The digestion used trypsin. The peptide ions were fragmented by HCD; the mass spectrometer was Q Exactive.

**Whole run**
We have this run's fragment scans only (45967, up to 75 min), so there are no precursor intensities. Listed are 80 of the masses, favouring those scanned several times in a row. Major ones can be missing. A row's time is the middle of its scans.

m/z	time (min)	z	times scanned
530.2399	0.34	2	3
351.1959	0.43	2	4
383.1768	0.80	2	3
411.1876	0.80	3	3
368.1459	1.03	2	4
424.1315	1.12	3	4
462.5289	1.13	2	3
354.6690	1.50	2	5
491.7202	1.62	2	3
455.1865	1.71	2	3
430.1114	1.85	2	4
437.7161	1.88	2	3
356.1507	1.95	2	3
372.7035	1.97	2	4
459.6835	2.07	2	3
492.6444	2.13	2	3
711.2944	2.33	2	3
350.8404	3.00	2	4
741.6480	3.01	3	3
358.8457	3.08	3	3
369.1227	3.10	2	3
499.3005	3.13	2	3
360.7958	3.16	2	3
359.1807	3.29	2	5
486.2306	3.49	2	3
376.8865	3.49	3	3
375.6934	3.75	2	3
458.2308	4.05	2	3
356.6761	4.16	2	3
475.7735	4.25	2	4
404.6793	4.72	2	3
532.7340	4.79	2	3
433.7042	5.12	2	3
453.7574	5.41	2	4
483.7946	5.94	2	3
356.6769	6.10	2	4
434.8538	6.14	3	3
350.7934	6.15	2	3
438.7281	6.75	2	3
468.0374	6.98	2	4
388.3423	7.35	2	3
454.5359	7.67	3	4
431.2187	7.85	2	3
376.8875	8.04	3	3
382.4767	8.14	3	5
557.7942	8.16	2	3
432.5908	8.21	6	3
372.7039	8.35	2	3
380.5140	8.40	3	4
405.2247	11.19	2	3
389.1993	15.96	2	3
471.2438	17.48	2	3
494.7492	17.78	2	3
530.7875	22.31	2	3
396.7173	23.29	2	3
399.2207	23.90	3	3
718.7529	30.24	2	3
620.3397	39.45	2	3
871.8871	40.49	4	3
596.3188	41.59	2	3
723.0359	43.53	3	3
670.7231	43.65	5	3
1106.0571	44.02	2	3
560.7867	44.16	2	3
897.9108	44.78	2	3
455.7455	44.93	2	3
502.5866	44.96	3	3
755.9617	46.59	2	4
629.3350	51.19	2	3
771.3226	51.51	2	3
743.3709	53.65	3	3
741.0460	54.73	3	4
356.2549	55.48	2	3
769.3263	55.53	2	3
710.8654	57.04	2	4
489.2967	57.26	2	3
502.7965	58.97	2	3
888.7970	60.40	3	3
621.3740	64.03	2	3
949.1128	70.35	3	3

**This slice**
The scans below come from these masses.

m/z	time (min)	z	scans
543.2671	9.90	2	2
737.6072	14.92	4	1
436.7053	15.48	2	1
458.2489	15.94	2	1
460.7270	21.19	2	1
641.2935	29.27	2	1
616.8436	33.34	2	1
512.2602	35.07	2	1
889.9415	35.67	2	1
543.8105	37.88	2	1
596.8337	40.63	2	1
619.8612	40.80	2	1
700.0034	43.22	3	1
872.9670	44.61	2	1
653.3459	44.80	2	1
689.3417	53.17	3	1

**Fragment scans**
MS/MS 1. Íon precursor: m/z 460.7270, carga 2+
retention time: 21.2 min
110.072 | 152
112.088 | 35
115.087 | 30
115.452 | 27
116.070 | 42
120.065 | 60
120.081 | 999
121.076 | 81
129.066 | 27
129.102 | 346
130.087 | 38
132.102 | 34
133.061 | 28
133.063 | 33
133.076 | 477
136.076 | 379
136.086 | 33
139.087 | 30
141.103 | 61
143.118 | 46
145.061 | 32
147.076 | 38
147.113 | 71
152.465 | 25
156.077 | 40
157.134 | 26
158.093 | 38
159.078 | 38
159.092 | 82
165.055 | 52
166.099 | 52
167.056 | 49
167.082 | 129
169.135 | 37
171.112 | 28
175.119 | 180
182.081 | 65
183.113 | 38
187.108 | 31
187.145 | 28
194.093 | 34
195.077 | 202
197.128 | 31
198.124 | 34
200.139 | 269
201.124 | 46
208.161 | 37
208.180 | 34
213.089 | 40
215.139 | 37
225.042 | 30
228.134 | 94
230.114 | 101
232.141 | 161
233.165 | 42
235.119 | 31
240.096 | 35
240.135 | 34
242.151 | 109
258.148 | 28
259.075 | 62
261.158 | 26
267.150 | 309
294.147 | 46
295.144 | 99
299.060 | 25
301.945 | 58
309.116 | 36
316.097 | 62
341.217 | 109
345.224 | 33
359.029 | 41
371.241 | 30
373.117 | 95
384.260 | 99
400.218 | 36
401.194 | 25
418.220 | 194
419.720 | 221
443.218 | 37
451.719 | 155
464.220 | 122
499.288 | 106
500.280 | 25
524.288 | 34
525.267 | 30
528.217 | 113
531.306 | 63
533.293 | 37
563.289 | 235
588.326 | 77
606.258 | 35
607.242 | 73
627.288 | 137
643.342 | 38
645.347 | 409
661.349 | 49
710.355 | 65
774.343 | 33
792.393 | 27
Interpretation: QM[Oxidation]GGLWGR
Probability correct: 0.99
Ion assignments:
ion	m/z
imm. R-NH3	112.088
y1-NH3	158.093
imm. W	159.092
y1	175.119
y2	232.141
b2-NH3	259.075
b3-NH3	316.097
b4-NH3	373.117
y3-NH3	401.194
y3	418.220
precursor-H2O++	451.719
y4	531.306
y5	588.326
y6	645.347

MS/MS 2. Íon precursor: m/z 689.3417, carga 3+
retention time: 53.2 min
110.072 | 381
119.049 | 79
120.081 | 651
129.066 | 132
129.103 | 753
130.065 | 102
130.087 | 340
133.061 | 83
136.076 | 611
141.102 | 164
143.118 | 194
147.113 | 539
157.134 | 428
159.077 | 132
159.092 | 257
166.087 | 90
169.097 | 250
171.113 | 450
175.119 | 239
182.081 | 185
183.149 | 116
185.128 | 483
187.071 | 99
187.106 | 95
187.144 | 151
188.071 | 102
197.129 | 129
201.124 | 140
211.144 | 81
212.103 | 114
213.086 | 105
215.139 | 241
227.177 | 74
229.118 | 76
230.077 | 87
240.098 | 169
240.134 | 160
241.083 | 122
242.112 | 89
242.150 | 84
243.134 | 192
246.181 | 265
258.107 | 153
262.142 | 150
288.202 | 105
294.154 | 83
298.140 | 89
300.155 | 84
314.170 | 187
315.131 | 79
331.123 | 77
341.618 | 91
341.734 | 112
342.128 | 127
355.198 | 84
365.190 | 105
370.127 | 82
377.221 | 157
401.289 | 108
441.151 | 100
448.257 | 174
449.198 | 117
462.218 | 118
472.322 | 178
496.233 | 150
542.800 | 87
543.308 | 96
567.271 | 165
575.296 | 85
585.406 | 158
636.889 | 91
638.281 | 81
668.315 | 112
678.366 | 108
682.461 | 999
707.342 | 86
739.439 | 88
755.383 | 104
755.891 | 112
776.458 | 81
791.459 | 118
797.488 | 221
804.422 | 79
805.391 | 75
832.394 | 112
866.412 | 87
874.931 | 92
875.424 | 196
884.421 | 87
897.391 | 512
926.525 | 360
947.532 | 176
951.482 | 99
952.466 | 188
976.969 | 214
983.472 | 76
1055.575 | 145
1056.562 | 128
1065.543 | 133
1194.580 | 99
Interpretation: IGEQEYFDHGVLMVAMVK
Probability correct: 0.99
Ion assignments:
ion	m/z
imm. H	110.072
imm. F	120.081
y1-H2O	129.103
y1-NH3	130.087
imm. Y	136.076
a2	143.118
y1	147.113
b2	171.113
y2	246.181
int. HGV	294.154
b3	300.155
int. GEQ	315.131
y3	377.221
y4	448.257
y10++	542.800
b11++	638.281
y6	678.366
y13++	755.383
y13++ iso1	755.891
y7	791.459
y15-H2O++	874.931
y15-NH3++	875.424
y9	947.532
y17++	976.969

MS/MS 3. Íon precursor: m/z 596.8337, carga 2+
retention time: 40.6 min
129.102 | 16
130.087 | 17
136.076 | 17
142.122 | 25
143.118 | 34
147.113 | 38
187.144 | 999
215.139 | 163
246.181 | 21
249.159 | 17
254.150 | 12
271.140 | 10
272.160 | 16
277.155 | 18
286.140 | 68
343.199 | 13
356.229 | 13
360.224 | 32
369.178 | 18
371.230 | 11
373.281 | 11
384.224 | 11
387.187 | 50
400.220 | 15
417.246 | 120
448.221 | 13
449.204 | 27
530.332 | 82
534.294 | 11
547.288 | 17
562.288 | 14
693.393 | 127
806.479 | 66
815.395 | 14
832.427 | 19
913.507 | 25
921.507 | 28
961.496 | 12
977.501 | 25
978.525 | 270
Interpretation: TLGDIYLGNVK
Probability correct: 0.99
Ion assignments:
ion	m/z
y1-H2O	129.102
y1-NH3	130.087
imm. Y	136.076
y1	147.113
a2	187.144
b2	215.139
y2	246.181
int. IY-CO	249.159
b3-H2O	254.150
int. GNV	271.140
b3	272.160
int. IY	277.155
int. LGD	286.140
y3-NH3	343.199
y3	360.224
b4-H2O	369.178
int. LGNV	384.224
b4	387.187
y4-NH3	400.220
y4	417.246
int. YLGN	448.221
int. GDIY	449.204
y5	530.332
y6	693.393
y7	806.479
y8	921.507
y9-NH3	961.496
y9	978.525

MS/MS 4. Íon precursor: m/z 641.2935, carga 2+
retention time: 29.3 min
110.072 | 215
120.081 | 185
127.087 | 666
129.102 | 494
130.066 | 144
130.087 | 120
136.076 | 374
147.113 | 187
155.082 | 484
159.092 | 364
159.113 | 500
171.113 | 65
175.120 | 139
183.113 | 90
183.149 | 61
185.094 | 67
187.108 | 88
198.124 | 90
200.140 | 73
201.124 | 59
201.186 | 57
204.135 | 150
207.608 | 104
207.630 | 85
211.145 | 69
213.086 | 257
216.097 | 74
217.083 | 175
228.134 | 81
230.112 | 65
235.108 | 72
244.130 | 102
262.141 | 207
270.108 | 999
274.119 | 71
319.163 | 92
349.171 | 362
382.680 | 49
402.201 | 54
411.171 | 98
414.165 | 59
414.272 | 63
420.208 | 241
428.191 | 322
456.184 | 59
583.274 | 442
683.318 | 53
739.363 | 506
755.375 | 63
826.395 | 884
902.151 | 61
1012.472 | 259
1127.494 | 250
Interpretation: GPDWSGVYASDK
Probability correct: 0.99
Ion assignments:
ion	m/z
a2	127.087
y1-H2O	129.102
y1-NH3	130.087
imm. Y	136.076
y1	147.113
b2	155.082
imm. W	159.092
int. PD-CO	185.094
int. PD	213.086
int. YA	235.108
y2-H2O	244.130
y2	262.141
b3	270.108
int. WS	274.119
y3	349.171
y4-H2O	402.201
y4	420.208
a4	428.191
b4	456.184
y5	583.274
y7	739.363
y8	826.395
y9	1012.472
y10	1127.494

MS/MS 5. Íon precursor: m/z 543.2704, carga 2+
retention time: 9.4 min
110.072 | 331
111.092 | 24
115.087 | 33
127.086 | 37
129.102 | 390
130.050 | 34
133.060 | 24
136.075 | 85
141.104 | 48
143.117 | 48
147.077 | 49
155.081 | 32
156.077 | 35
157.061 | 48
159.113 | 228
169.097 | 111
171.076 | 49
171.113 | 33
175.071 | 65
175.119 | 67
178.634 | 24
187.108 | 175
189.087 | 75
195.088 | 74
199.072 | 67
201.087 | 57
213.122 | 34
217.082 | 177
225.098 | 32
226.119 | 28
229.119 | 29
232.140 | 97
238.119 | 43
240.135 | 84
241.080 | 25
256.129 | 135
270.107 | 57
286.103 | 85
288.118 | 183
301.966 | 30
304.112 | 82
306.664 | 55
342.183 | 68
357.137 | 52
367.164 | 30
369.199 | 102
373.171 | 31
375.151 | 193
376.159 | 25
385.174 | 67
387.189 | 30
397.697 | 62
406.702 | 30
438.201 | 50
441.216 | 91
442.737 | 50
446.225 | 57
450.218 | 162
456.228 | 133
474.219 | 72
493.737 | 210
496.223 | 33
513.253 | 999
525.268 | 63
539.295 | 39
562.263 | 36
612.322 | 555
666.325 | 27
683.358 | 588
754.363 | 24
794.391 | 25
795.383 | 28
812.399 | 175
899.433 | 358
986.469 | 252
Interpretation: VSSEAVGSHGR
Probability correct: 0.99
Ion assignments:
ion	m/z
imm. H	110.072
int. AV-CO	143.117
int. SS-CO	147.077
int. SS-H2O	157.061
a2	159.113
b2-H2O	169.097
int. AV	171.113
int. SS	175.071
y1	175.119
b2	187.108
int. SE-CO	189.087
int. HG	195.088
int. SE-H2O	199.072
int. EA	201.087
int. SE	217.082
int. SH	225.098
y2	232.140
b3-H2O	256.129
int. SEA-H2O	270.107
int. SSE-H2O	286.103
int. SEA	288.118
int. SSE	304.112
y6++	306.664
y7++	342.183
y3	369.199
int. SSEA	375.151
b4-H2O	385.174
int. SEAV	387.189
y8-H2O++	397.697
y8++	406.702
y9-H2O++	441.216
a5	446.225
y9++	450.218
y4	456.228
b5	474.219
y10++	493.737
y5-NH3	496.223
y5	513.253
y6	612.322
y7	683.358
y8-H2O	794.391
y8	812.399
y9	899.433
y10	986.469

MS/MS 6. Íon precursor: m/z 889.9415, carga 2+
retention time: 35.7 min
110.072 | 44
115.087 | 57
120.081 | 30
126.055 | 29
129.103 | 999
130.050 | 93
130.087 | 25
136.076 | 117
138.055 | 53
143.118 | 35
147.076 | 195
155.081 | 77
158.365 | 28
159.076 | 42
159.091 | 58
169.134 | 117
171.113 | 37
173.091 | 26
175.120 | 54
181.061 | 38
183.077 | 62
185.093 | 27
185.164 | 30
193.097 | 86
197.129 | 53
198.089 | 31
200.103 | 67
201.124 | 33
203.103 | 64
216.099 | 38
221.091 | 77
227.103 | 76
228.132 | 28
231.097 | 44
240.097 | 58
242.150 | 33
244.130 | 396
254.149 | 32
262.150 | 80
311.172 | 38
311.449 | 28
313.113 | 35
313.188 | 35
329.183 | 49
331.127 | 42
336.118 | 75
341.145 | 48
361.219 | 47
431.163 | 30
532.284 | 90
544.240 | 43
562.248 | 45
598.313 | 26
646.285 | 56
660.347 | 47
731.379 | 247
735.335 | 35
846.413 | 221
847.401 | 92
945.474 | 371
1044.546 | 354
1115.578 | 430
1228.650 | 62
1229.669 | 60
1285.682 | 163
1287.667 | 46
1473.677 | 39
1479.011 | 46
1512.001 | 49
Interpretation: GYDSAGLAVVDAQGNVSR
Probability correct: 0.99
Ion assignments:
ion	m/z
imm. Y	136.076
int. GL-CO	143.118
int. SA	159.076
int. GL	171.113
y1	175.120
a2	193.097
int. SAG-H2O	198.089
int. AQ	200.103
int. SAG	216.099
b2	221.091
int. AGL	242.150
y2	262.150
int. AGLA	313.188
int. SAGL	329.183
int. DSAG	331.127
b3	336.118
y3	361.219
y5	532.284
b7-H2O	646.285
y6	660.347
y7	731.379
b8	735.335
y8	846.413
y9	945.474
y10	1044.546
y11	1115.578
y12	1228.650
y13	1285.682

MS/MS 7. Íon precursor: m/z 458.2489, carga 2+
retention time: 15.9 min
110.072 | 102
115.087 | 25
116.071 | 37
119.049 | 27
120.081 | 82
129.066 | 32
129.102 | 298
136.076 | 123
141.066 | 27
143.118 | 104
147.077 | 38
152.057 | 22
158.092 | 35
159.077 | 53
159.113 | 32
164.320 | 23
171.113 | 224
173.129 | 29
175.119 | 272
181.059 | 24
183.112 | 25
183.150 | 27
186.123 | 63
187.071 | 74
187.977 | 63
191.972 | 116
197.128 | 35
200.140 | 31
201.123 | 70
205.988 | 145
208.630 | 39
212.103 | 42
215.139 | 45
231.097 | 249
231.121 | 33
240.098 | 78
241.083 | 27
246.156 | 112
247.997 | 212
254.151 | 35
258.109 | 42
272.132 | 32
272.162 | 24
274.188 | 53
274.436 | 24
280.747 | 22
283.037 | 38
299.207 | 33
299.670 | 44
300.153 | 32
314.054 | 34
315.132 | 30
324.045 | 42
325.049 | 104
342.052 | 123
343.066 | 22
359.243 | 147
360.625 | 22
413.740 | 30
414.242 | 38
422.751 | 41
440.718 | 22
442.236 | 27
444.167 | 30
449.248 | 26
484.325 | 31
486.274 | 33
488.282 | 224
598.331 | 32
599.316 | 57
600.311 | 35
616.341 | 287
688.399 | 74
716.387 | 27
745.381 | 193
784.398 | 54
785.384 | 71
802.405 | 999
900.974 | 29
Interpretation: IGEQELAR
Probability correct: 0.65
Next best: LGEQELAR 0.30
Mass alone cannot separate the I and L versions.
Ion assignments (first sequence):
ion	m/z
a2	143.118
y1-NH3	158.092
int. GE-CO	159.077
b2	171.113
y1	175.119
int. GE	187.071
int. EQ-H2O	240.098
y2	246.156
int. EQ	258.109
a3	272.162
y5-H2O++	299.670
b3	300.153
int. GEQ	315.132
y3	359.243
y4	488.282
y5-H2O	598.331
y5-NH3	599.316
y5	616.341
y6	745.381
y7-H2O	784.398
y7-NH3	785.384
y7	802.405

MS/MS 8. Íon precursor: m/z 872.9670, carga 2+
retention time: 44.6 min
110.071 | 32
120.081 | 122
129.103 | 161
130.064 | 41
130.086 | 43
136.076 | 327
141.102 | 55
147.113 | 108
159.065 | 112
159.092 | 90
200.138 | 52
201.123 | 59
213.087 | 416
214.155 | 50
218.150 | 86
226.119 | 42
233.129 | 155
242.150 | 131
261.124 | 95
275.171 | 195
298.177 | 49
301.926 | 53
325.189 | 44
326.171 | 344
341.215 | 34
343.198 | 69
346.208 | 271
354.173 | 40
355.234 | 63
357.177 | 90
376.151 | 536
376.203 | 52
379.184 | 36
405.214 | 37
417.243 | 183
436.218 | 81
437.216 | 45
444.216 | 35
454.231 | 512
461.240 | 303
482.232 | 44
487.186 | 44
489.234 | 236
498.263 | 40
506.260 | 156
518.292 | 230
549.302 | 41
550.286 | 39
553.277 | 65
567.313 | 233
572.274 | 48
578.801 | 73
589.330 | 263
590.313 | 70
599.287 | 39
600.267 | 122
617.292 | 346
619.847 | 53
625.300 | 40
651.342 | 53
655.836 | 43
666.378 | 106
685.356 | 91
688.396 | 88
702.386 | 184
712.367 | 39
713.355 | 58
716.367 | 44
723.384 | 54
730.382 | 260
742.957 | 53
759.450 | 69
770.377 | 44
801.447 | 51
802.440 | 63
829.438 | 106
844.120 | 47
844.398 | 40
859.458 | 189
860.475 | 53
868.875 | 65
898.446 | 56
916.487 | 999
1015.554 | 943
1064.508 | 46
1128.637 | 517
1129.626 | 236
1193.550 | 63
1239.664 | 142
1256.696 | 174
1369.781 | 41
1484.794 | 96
Interpretation: YPDLQIVGGNVATAAGAK
Probability correct: 0.99
Ion assignments:
ion	m/z
y1-H2O	129.103
y1-NH3	130.086
imm. Y	136.076
y1	147.113
y2-H2O	200.138
y2-NH3	201.123
int. PD	213.087
int. LQ-CO	214.155
y2	218.150
a2	233.129
int. LQ	242.150
b2	261.124
y3	275.171
int. PDL	326.171
int. VATA	343.198
y4	346.208
int. LQI	355.234
int. DLQ	357.177
b3	376.151
y5	417.243
int. PDLQ	454.231
a4	461.240
b4	489.234
y6	518.292
int. PDLQI	567.313
y7	589.330
b5-H2O	599.287
b5-NH3	600.267
b5	617.292
y14-H2O++	619.847
int. PDLQIV	666.378
y8	688.396
a6	702.386
b6-H2O	712.367
b6-NH3	713.355
b6	730.382
a7	801.447
y9	802.440
b7	829.438
y10	859.458
y11	916.487
y12	1015.554
y13	1128.637
y14-NH3	1239.664
y14	1256.696
y15	1369.781
y16	1484.794

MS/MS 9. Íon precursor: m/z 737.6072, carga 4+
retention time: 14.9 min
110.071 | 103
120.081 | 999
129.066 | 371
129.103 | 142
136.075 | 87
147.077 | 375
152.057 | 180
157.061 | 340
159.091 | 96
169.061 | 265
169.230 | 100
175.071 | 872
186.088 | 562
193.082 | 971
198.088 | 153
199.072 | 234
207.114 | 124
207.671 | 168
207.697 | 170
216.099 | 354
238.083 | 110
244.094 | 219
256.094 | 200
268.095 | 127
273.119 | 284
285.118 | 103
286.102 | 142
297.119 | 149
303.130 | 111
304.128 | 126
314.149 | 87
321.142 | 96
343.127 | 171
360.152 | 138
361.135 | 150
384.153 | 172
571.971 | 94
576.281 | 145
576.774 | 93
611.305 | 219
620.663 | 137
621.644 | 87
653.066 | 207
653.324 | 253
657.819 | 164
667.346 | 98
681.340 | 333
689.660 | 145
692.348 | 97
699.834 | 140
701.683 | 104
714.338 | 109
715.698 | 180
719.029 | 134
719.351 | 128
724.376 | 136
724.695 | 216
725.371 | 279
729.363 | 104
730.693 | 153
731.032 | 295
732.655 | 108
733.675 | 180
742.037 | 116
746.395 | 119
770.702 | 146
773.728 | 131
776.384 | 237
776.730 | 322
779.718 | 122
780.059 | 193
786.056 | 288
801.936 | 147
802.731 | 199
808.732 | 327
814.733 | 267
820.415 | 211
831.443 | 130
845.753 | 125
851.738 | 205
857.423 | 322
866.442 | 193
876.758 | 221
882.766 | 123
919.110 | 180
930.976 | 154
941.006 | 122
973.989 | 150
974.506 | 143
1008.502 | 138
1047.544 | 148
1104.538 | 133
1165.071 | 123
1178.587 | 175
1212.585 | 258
Interpretation: unassigned

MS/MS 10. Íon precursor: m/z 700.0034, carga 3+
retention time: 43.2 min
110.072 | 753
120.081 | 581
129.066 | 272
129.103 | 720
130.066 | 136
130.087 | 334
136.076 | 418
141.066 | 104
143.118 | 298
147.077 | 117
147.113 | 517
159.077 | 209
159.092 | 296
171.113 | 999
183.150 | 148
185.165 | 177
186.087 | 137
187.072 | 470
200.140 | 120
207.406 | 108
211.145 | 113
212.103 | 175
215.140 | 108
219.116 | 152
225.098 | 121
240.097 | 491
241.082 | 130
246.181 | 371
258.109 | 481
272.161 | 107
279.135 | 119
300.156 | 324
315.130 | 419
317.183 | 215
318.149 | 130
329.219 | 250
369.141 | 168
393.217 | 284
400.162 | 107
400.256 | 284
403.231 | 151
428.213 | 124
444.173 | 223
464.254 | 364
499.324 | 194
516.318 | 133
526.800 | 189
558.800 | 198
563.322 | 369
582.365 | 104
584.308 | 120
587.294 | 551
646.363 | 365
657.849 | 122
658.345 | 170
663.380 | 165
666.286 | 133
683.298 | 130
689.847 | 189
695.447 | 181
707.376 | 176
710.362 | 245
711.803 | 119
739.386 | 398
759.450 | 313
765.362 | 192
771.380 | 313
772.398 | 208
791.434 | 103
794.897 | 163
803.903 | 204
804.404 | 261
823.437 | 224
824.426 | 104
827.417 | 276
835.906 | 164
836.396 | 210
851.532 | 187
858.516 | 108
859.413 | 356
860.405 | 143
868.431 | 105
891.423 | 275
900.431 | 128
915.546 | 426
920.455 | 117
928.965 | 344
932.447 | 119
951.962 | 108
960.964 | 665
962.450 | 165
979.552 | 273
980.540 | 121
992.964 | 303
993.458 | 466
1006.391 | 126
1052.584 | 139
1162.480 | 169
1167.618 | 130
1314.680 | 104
Compared with scan 2, this peptide measures about 31.99 Da heavier. Recurring here: that scan's b2, b3, y1 and y2. Moved by the same mass, divided by the ion's charge: that scan's y6 to 710.362, y7 to 823.437, y10++ to 558.800, y13++ to 771.380, y17++ to 992.964.
Interpretation: IGEQEYFDHGVLM[Oxidation]VAM[Oxidation]VK
Probability correct: 0.99
Ion assignments:
ion	m/z
imm. H	110.072
imm. F	120.081
y1-H2O	129.103
y1-NH3	130.087
imm. Y	136.076
a2	143.118
y1	147.113
b2	171.113
y2	246.181
a3	272.161
b3	300.156
int. GEQ	315.130
int. M[Oxidation]VA	318.149
y3-CH4SO	329.219
y3	393.217
int. FDH	400.162
y4-CH4SO	400.256
b4	428.213
int. GEQE	444.173
y4	464.254
y5-CH4SO	499.324
y10-CH4SO++	526.800
y10++	558.800
y5	563.322
y6-CH4SO	646.363
y12-CH4SO++	657.849
y12-CH4SO++ iso1	658.345
y12++	689.847
y6	710.362
y13++	771.380
y14-CH4SO++	803.903
y14-CH4SO++ iso1	804.404
y7	823.437
y14++	835.906
y8-CH4SO	858.516
y15-NH3++	891.423
y17-CH4SO++	960.964
y17++	992.964
y17++ iso1	993.458
y11-CH4SO	1167.618
y12-CH4SO	1314.680

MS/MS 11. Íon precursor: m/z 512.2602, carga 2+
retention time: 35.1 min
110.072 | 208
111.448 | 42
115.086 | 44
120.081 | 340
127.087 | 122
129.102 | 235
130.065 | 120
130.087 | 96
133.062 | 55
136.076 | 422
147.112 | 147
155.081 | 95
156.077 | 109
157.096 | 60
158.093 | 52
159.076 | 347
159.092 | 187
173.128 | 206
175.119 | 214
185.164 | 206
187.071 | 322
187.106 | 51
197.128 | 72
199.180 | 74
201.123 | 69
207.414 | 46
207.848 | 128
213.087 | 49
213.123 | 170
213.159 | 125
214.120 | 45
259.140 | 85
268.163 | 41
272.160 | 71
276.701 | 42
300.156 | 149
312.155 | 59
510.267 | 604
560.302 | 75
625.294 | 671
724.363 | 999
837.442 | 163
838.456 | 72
Interpretation: DAIVDSFTR
Probability correct: 0.98
Ion assignments:
ion	m/z
imm. F	120.081
y1-NH3	158.093
a2	159.076
y1	175.119
int. IV-CO	185.164
b2	187.071
int. IV	213.159
y2-NH3	259.140
a3	272.160
b3	300.156
y4	510.267
y5	625.294
y6	724.363
y7	837.442

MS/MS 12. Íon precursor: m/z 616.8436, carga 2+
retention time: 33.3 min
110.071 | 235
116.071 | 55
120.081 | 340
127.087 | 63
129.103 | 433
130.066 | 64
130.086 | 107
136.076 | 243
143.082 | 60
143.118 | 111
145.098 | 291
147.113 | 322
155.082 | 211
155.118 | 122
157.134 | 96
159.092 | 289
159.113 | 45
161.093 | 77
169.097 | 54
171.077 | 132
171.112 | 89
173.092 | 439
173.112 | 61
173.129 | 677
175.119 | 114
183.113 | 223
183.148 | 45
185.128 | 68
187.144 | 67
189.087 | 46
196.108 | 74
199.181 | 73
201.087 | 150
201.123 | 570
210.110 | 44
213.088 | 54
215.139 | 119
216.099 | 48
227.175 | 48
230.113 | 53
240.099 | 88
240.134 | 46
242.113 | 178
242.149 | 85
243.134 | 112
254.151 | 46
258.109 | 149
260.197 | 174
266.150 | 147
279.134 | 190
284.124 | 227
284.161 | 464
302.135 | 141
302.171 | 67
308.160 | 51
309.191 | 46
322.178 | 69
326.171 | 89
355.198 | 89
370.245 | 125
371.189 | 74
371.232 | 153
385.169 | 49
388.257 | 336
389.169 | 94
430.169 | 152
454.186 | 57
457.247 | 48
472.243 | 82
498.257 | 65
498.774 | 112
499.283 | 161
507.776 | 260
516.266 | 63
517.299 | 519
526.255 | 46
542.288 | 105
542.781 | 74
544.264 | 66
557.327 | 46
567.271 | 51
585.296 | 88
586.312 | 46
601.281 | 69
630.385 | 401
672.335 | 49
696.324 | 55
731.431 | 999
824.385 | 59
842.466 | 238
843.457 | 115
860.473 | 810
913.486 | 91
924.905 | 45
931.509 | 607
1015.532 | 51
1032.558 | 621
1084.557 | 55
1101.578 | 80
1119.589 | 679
Interpretation: ISTAETLEQLK
Probability correct: 0.50
Next best: LSTAETLEQLK 0.50
Mass alone cannot separate the I and L versions.
Ion assignments (first sequence):
ion	m/z
y1-H2O	129.103
y1-NH3	130.086
int. TA-CO	145.098
y1	147.113
int. TA-H2O	155.082
int. ST-CO	161.093
int. ST-H2O	171.077
int. TA	173.092
a2	173.129
b2-H2O	183.113
int. TL-CO	187.144
int. ST	189.087
int. AE	201.087
b2	201.123
int. TL	215.139
int. EQ-CO	230.113
int. EQ-H2O	240.099
int. QL	242.149
int. LE	243.134
int. EQ	258.109
y2	260.197
int. TAE-H2O	284.124
b3-H2O	284.161
int. TAE	302.135
b3	302.171
b4-H2O	355.198
y3-H2O	370.245
y3-NH3	371.232
y3	388.257
int. STAE	389.169
int. TLEQ	472.243
y4-H2O	499.283
y9-H2O++	507.776
y4	517.299
y5	630.385
y6	731.431
y7-H2O	842.466
y7	860.473
y8	931.509
y9-NH3	1015.532
y9	1032.558
y10-H2O	1101.578
y10	1119.589

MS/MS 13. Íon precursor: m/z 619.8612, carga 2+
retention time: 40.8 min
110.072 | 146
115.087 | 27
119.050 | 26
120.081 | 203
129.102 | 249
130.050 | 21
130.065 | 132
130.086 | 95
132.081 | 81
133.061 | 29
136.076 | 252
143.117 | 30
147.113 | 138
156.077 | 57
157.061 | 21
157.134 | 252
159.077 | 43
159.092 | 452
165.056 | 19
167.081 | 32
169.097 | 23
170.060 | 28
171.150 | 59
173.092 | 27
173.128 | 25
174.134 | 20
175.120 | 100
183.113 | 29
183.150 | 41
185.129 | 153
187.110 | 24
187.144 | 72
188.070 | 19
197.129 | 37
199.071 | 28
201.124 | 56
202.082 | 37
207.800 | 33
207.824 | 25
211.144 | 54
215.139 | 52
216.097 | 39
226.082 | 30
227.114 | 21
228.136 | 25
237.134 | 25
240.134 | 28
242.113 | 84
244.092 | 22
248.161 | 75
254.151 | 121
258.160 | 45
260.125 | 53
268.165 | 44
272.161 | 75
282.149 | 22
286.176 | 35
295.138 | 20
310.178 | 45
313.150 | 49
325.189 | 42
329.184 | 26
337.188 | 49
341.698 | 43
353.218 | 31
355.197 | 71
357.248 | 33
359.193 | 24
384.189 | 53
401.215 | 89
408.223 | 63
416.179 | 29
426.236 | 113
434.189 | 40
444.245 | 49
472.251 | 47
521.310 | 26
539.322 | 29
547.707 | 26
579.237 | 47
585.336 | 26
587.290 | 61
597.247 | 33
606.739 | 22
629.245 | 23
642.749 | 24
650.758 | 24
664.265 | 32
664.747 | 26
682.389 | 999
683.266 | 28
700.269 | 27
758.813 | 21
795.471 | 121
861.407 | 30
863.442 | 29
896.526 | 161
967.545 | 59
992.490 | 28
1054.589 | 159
Interpretation: ALSATLPLAPER
Probability correct: 0.99
Ion assignments:
ion	m/z
a2	157.134
y1	175.120
b2	185.129
int. SAT-H2O	242.113
b3-H2O	254.151
int. SAT	260.125
int. ATL-H2O	268.165
b3	272.161
int. ATL	286.176
b4-H2O	325.189
y6++	341.698
y3-NH3	384.189
y3	401.215
b5-H2O	426.236
b5	444.245
y4	472.251
b6-H2O	539.322
y5	585.336
y6	682.389
y7	795.471
y8	896.526
y10	1054.589

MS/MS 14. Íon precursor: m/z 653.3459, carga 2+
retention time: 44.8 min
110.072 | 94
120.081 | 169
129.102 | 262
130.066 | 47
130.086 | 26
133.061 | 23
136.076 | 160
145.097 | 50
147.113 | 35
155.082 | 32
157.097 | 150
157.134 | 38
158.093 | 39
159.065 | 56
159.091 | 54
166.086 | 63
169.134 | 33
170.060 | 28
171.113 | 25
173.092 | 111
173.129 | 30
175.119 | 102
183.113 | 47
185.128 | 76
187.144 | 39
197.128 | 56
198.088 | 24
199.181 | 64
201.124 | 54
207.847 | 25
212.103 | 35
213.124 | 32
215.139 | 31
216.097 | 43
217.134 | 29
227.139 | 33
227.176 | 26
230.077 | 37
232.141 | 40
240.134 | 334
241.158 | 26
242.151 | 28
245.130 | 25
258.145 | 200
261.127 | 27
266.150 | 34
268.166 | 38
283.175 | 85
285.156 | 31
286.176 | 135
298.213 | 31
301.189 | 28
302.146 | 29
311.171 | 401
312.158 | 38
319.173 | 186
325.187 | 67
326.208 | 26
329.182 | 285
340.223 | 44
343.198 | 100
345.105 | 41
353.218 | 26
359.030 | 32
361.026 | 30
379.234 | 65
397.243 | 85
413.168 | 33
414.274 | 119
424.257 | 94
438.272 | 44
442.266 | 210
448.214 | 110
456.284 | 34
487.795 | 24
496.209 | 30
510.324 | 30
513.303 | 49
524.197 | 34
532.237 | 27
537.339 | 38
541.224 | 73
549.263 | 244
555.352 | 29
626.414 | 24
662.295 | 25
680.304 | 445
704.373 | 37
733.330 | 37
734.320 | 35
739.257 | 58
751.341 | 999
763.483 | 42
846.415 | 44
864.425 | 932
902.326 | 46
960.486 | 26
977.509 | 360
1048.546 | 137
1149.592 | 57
Interpretation: GVTALIAMTESGR
Probability correct: 0.99
Ion assignments:
ion	m/z
a2	129.102
int. TA-CO	145.097
int. TA-H2O	155.082
b2	157.097
int. AL-CO	157.134
y1-NH3	158.093
int. TA	173.092
int. VT-CO	173.129
y1	175.119
int. VT-H2O	183.113
int. AL	185.128
int. LI-CO	199.181
int. VT	201.124
int. LI	227.176
y2	232.141
b3-H2O	240.134
b3	258.145
int. TAL-H2O	268.166
int. TAL	286.176
int. ALI	298.213
a4	301.189
y3-NH3	302.146
b4-H2O	311.171
y3	319.173
b4	329.182
a5	414.274
b5-H2O	424.257
b5	442.266
y4	448.214
y5-NH3	532.237
b6-H2O	537.339
y5	549.263
b6	555.352
y6-H2O	662.295
y6	680.304
y7-H2O	733.330
y7-NH3	734.320
y7	751.341
y8-H2O	846.415
y8	864.425
y9-NH3	960.486
y9	977.509
y10	1048.546
y11	1149.592

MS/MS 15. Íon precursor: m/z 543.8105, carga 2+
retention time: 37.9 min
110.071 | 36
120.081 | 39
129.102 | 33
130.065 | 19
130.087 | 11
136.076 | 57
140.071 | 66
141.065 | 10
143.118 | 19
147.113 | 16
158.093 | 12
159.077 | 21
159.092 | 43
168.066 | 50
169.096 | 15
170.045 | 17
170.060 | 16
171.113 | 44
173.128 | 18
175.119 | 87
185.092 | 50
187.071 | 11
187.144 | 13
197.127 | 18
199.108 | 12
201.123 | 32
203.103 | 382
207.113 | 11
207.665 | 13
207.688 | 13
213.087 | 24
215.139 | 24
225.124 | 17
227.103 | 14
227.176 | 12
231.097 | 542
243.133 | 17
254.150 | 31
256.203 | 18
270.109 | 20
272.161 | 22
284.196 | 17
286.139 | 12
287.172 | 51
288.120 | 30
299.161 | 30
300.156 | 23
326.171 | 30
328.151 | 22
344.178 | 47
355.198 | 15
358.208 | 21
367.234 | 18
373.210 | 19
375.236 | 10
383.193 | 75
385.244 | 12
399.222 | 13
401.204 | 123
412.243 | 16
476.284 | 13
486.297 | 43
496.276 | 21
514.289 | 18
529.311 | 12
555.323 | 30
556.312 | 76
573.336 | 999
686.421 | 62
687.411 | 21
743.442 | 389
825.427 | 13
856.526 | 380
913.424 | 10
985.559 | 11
Interpretation: TELGIPTSIR
Probability correct: 0.99
Ion assignments:
ion	m/z
int. LG-CO	143.118
y1-NH3	158.093
int. LG	171.113
int. SI-CO	173.128
y1	175.119
int. PT	199.108
int. SI	201.123
a2	203.103
b2-H2O	213.087
int. EL-CO	215.139
int. EL-H2O	225.124
b2	231.097
int. EL	243.133
int. LGI	284.196
int. PTS	286.139
y5++	287.172
int. ELG	300.156
b3-H2O	326.171
y3-NH3	358.208
a4	373.210
y3	375.236
b4-H2O	383.193
int. IPTS	399.222
b4	401.204
y4	476.284
b5-H2O	496.276
b5	514.289
y5-H2O	555.323
y5-NH3	556.312
y5	573.336
y6	686.421
y7	743.442
y8	856.526

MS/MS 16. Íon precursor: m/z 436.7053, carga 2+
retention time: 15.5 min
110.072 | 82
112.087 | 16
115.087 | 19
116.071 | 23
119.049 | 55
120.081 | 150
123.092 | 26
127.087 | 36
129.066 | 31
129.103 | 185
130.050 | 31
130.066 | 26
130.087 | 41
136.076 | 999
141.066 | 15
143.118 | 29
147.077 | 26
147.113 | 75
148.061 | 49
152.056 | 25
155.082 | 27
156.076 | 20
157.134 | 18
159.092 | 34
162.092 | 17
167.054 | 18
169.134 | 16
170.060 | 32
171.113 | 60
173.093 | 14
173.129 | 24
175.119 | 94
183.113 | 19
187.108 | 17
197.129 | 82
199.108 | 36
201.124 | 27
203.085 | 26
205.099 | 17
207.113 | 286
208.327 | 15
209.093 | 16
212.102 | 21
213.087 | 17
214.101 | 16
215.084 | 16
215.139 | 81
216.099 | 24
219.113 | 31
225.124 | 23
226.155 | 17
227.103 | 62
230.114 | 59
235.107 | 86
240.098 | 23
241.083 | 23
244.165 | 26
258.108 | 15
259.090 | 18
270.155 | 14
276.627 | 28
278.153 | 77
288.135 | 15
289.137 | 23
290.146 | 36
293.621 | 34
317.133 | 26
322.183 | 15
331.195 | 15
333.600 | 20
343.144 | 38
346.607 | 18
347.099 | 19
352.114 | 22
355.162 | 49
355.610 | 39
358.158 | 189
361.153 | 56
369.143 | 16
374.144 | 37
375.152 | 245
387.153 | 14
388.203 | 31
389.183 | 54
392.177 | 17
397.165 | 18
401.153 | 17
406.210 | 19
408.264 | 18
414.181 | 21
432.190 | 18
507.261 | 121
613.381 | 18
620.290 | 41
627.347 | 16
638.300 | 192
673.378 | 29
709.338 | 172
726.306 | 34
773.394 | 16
Interpretation: YAMTQMK
Probability correct: 0.99
Ion assignments:
ion	m/z
y1-H2O	129.103
y1-NH3	130.087
imm. Y	136.076
y1	147.113
int. AM	203.085
a2	207.113
int. TQ-H2O	212.102
int. TQ	230.114
b2	235.107
y2	278.153
int. MTQ-H2O	343.144
int. MTQ	361.153
y3-H2O	388.203
y3-NH3	389.183
y3	406.210
int. AMTQ	432.190
y4	507.261
y5-H2O	620.290
y5	638.300
y6	709.338

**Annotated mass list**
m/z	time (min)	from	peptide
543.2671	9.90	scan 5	VSSEAVGSHGR
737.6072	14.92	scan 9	unknown
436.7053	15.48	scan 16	YAMTQMK
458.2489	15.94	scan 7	IGEQELAR (I or L uncertain)
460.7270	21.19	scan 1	QM[Oxidation]GGLWGR
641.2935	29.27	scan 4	GPDWSGVYASDK
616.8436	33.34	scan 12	ISTAETLEQLK (I or L uncertain)
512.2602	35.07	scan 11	DAIVDSFTR
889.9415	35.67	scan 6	GYDSAGLAVVDAQGNVSR
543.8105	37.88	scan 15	TELGIPTSIR
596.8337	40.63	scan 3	TLGDIYLGNVK
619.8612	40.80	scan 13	ALSATLPLAPER
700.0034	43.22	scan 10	IGEQEYFDHGVLM[Oxidation]VAM[Oxidation]VK
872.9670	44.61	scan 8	YPDLQIVGGNVATAAGAK
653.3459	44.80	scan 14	GVTALIAMTESGR
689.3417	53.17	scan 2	IGEQEYFDHGVLMVAMVK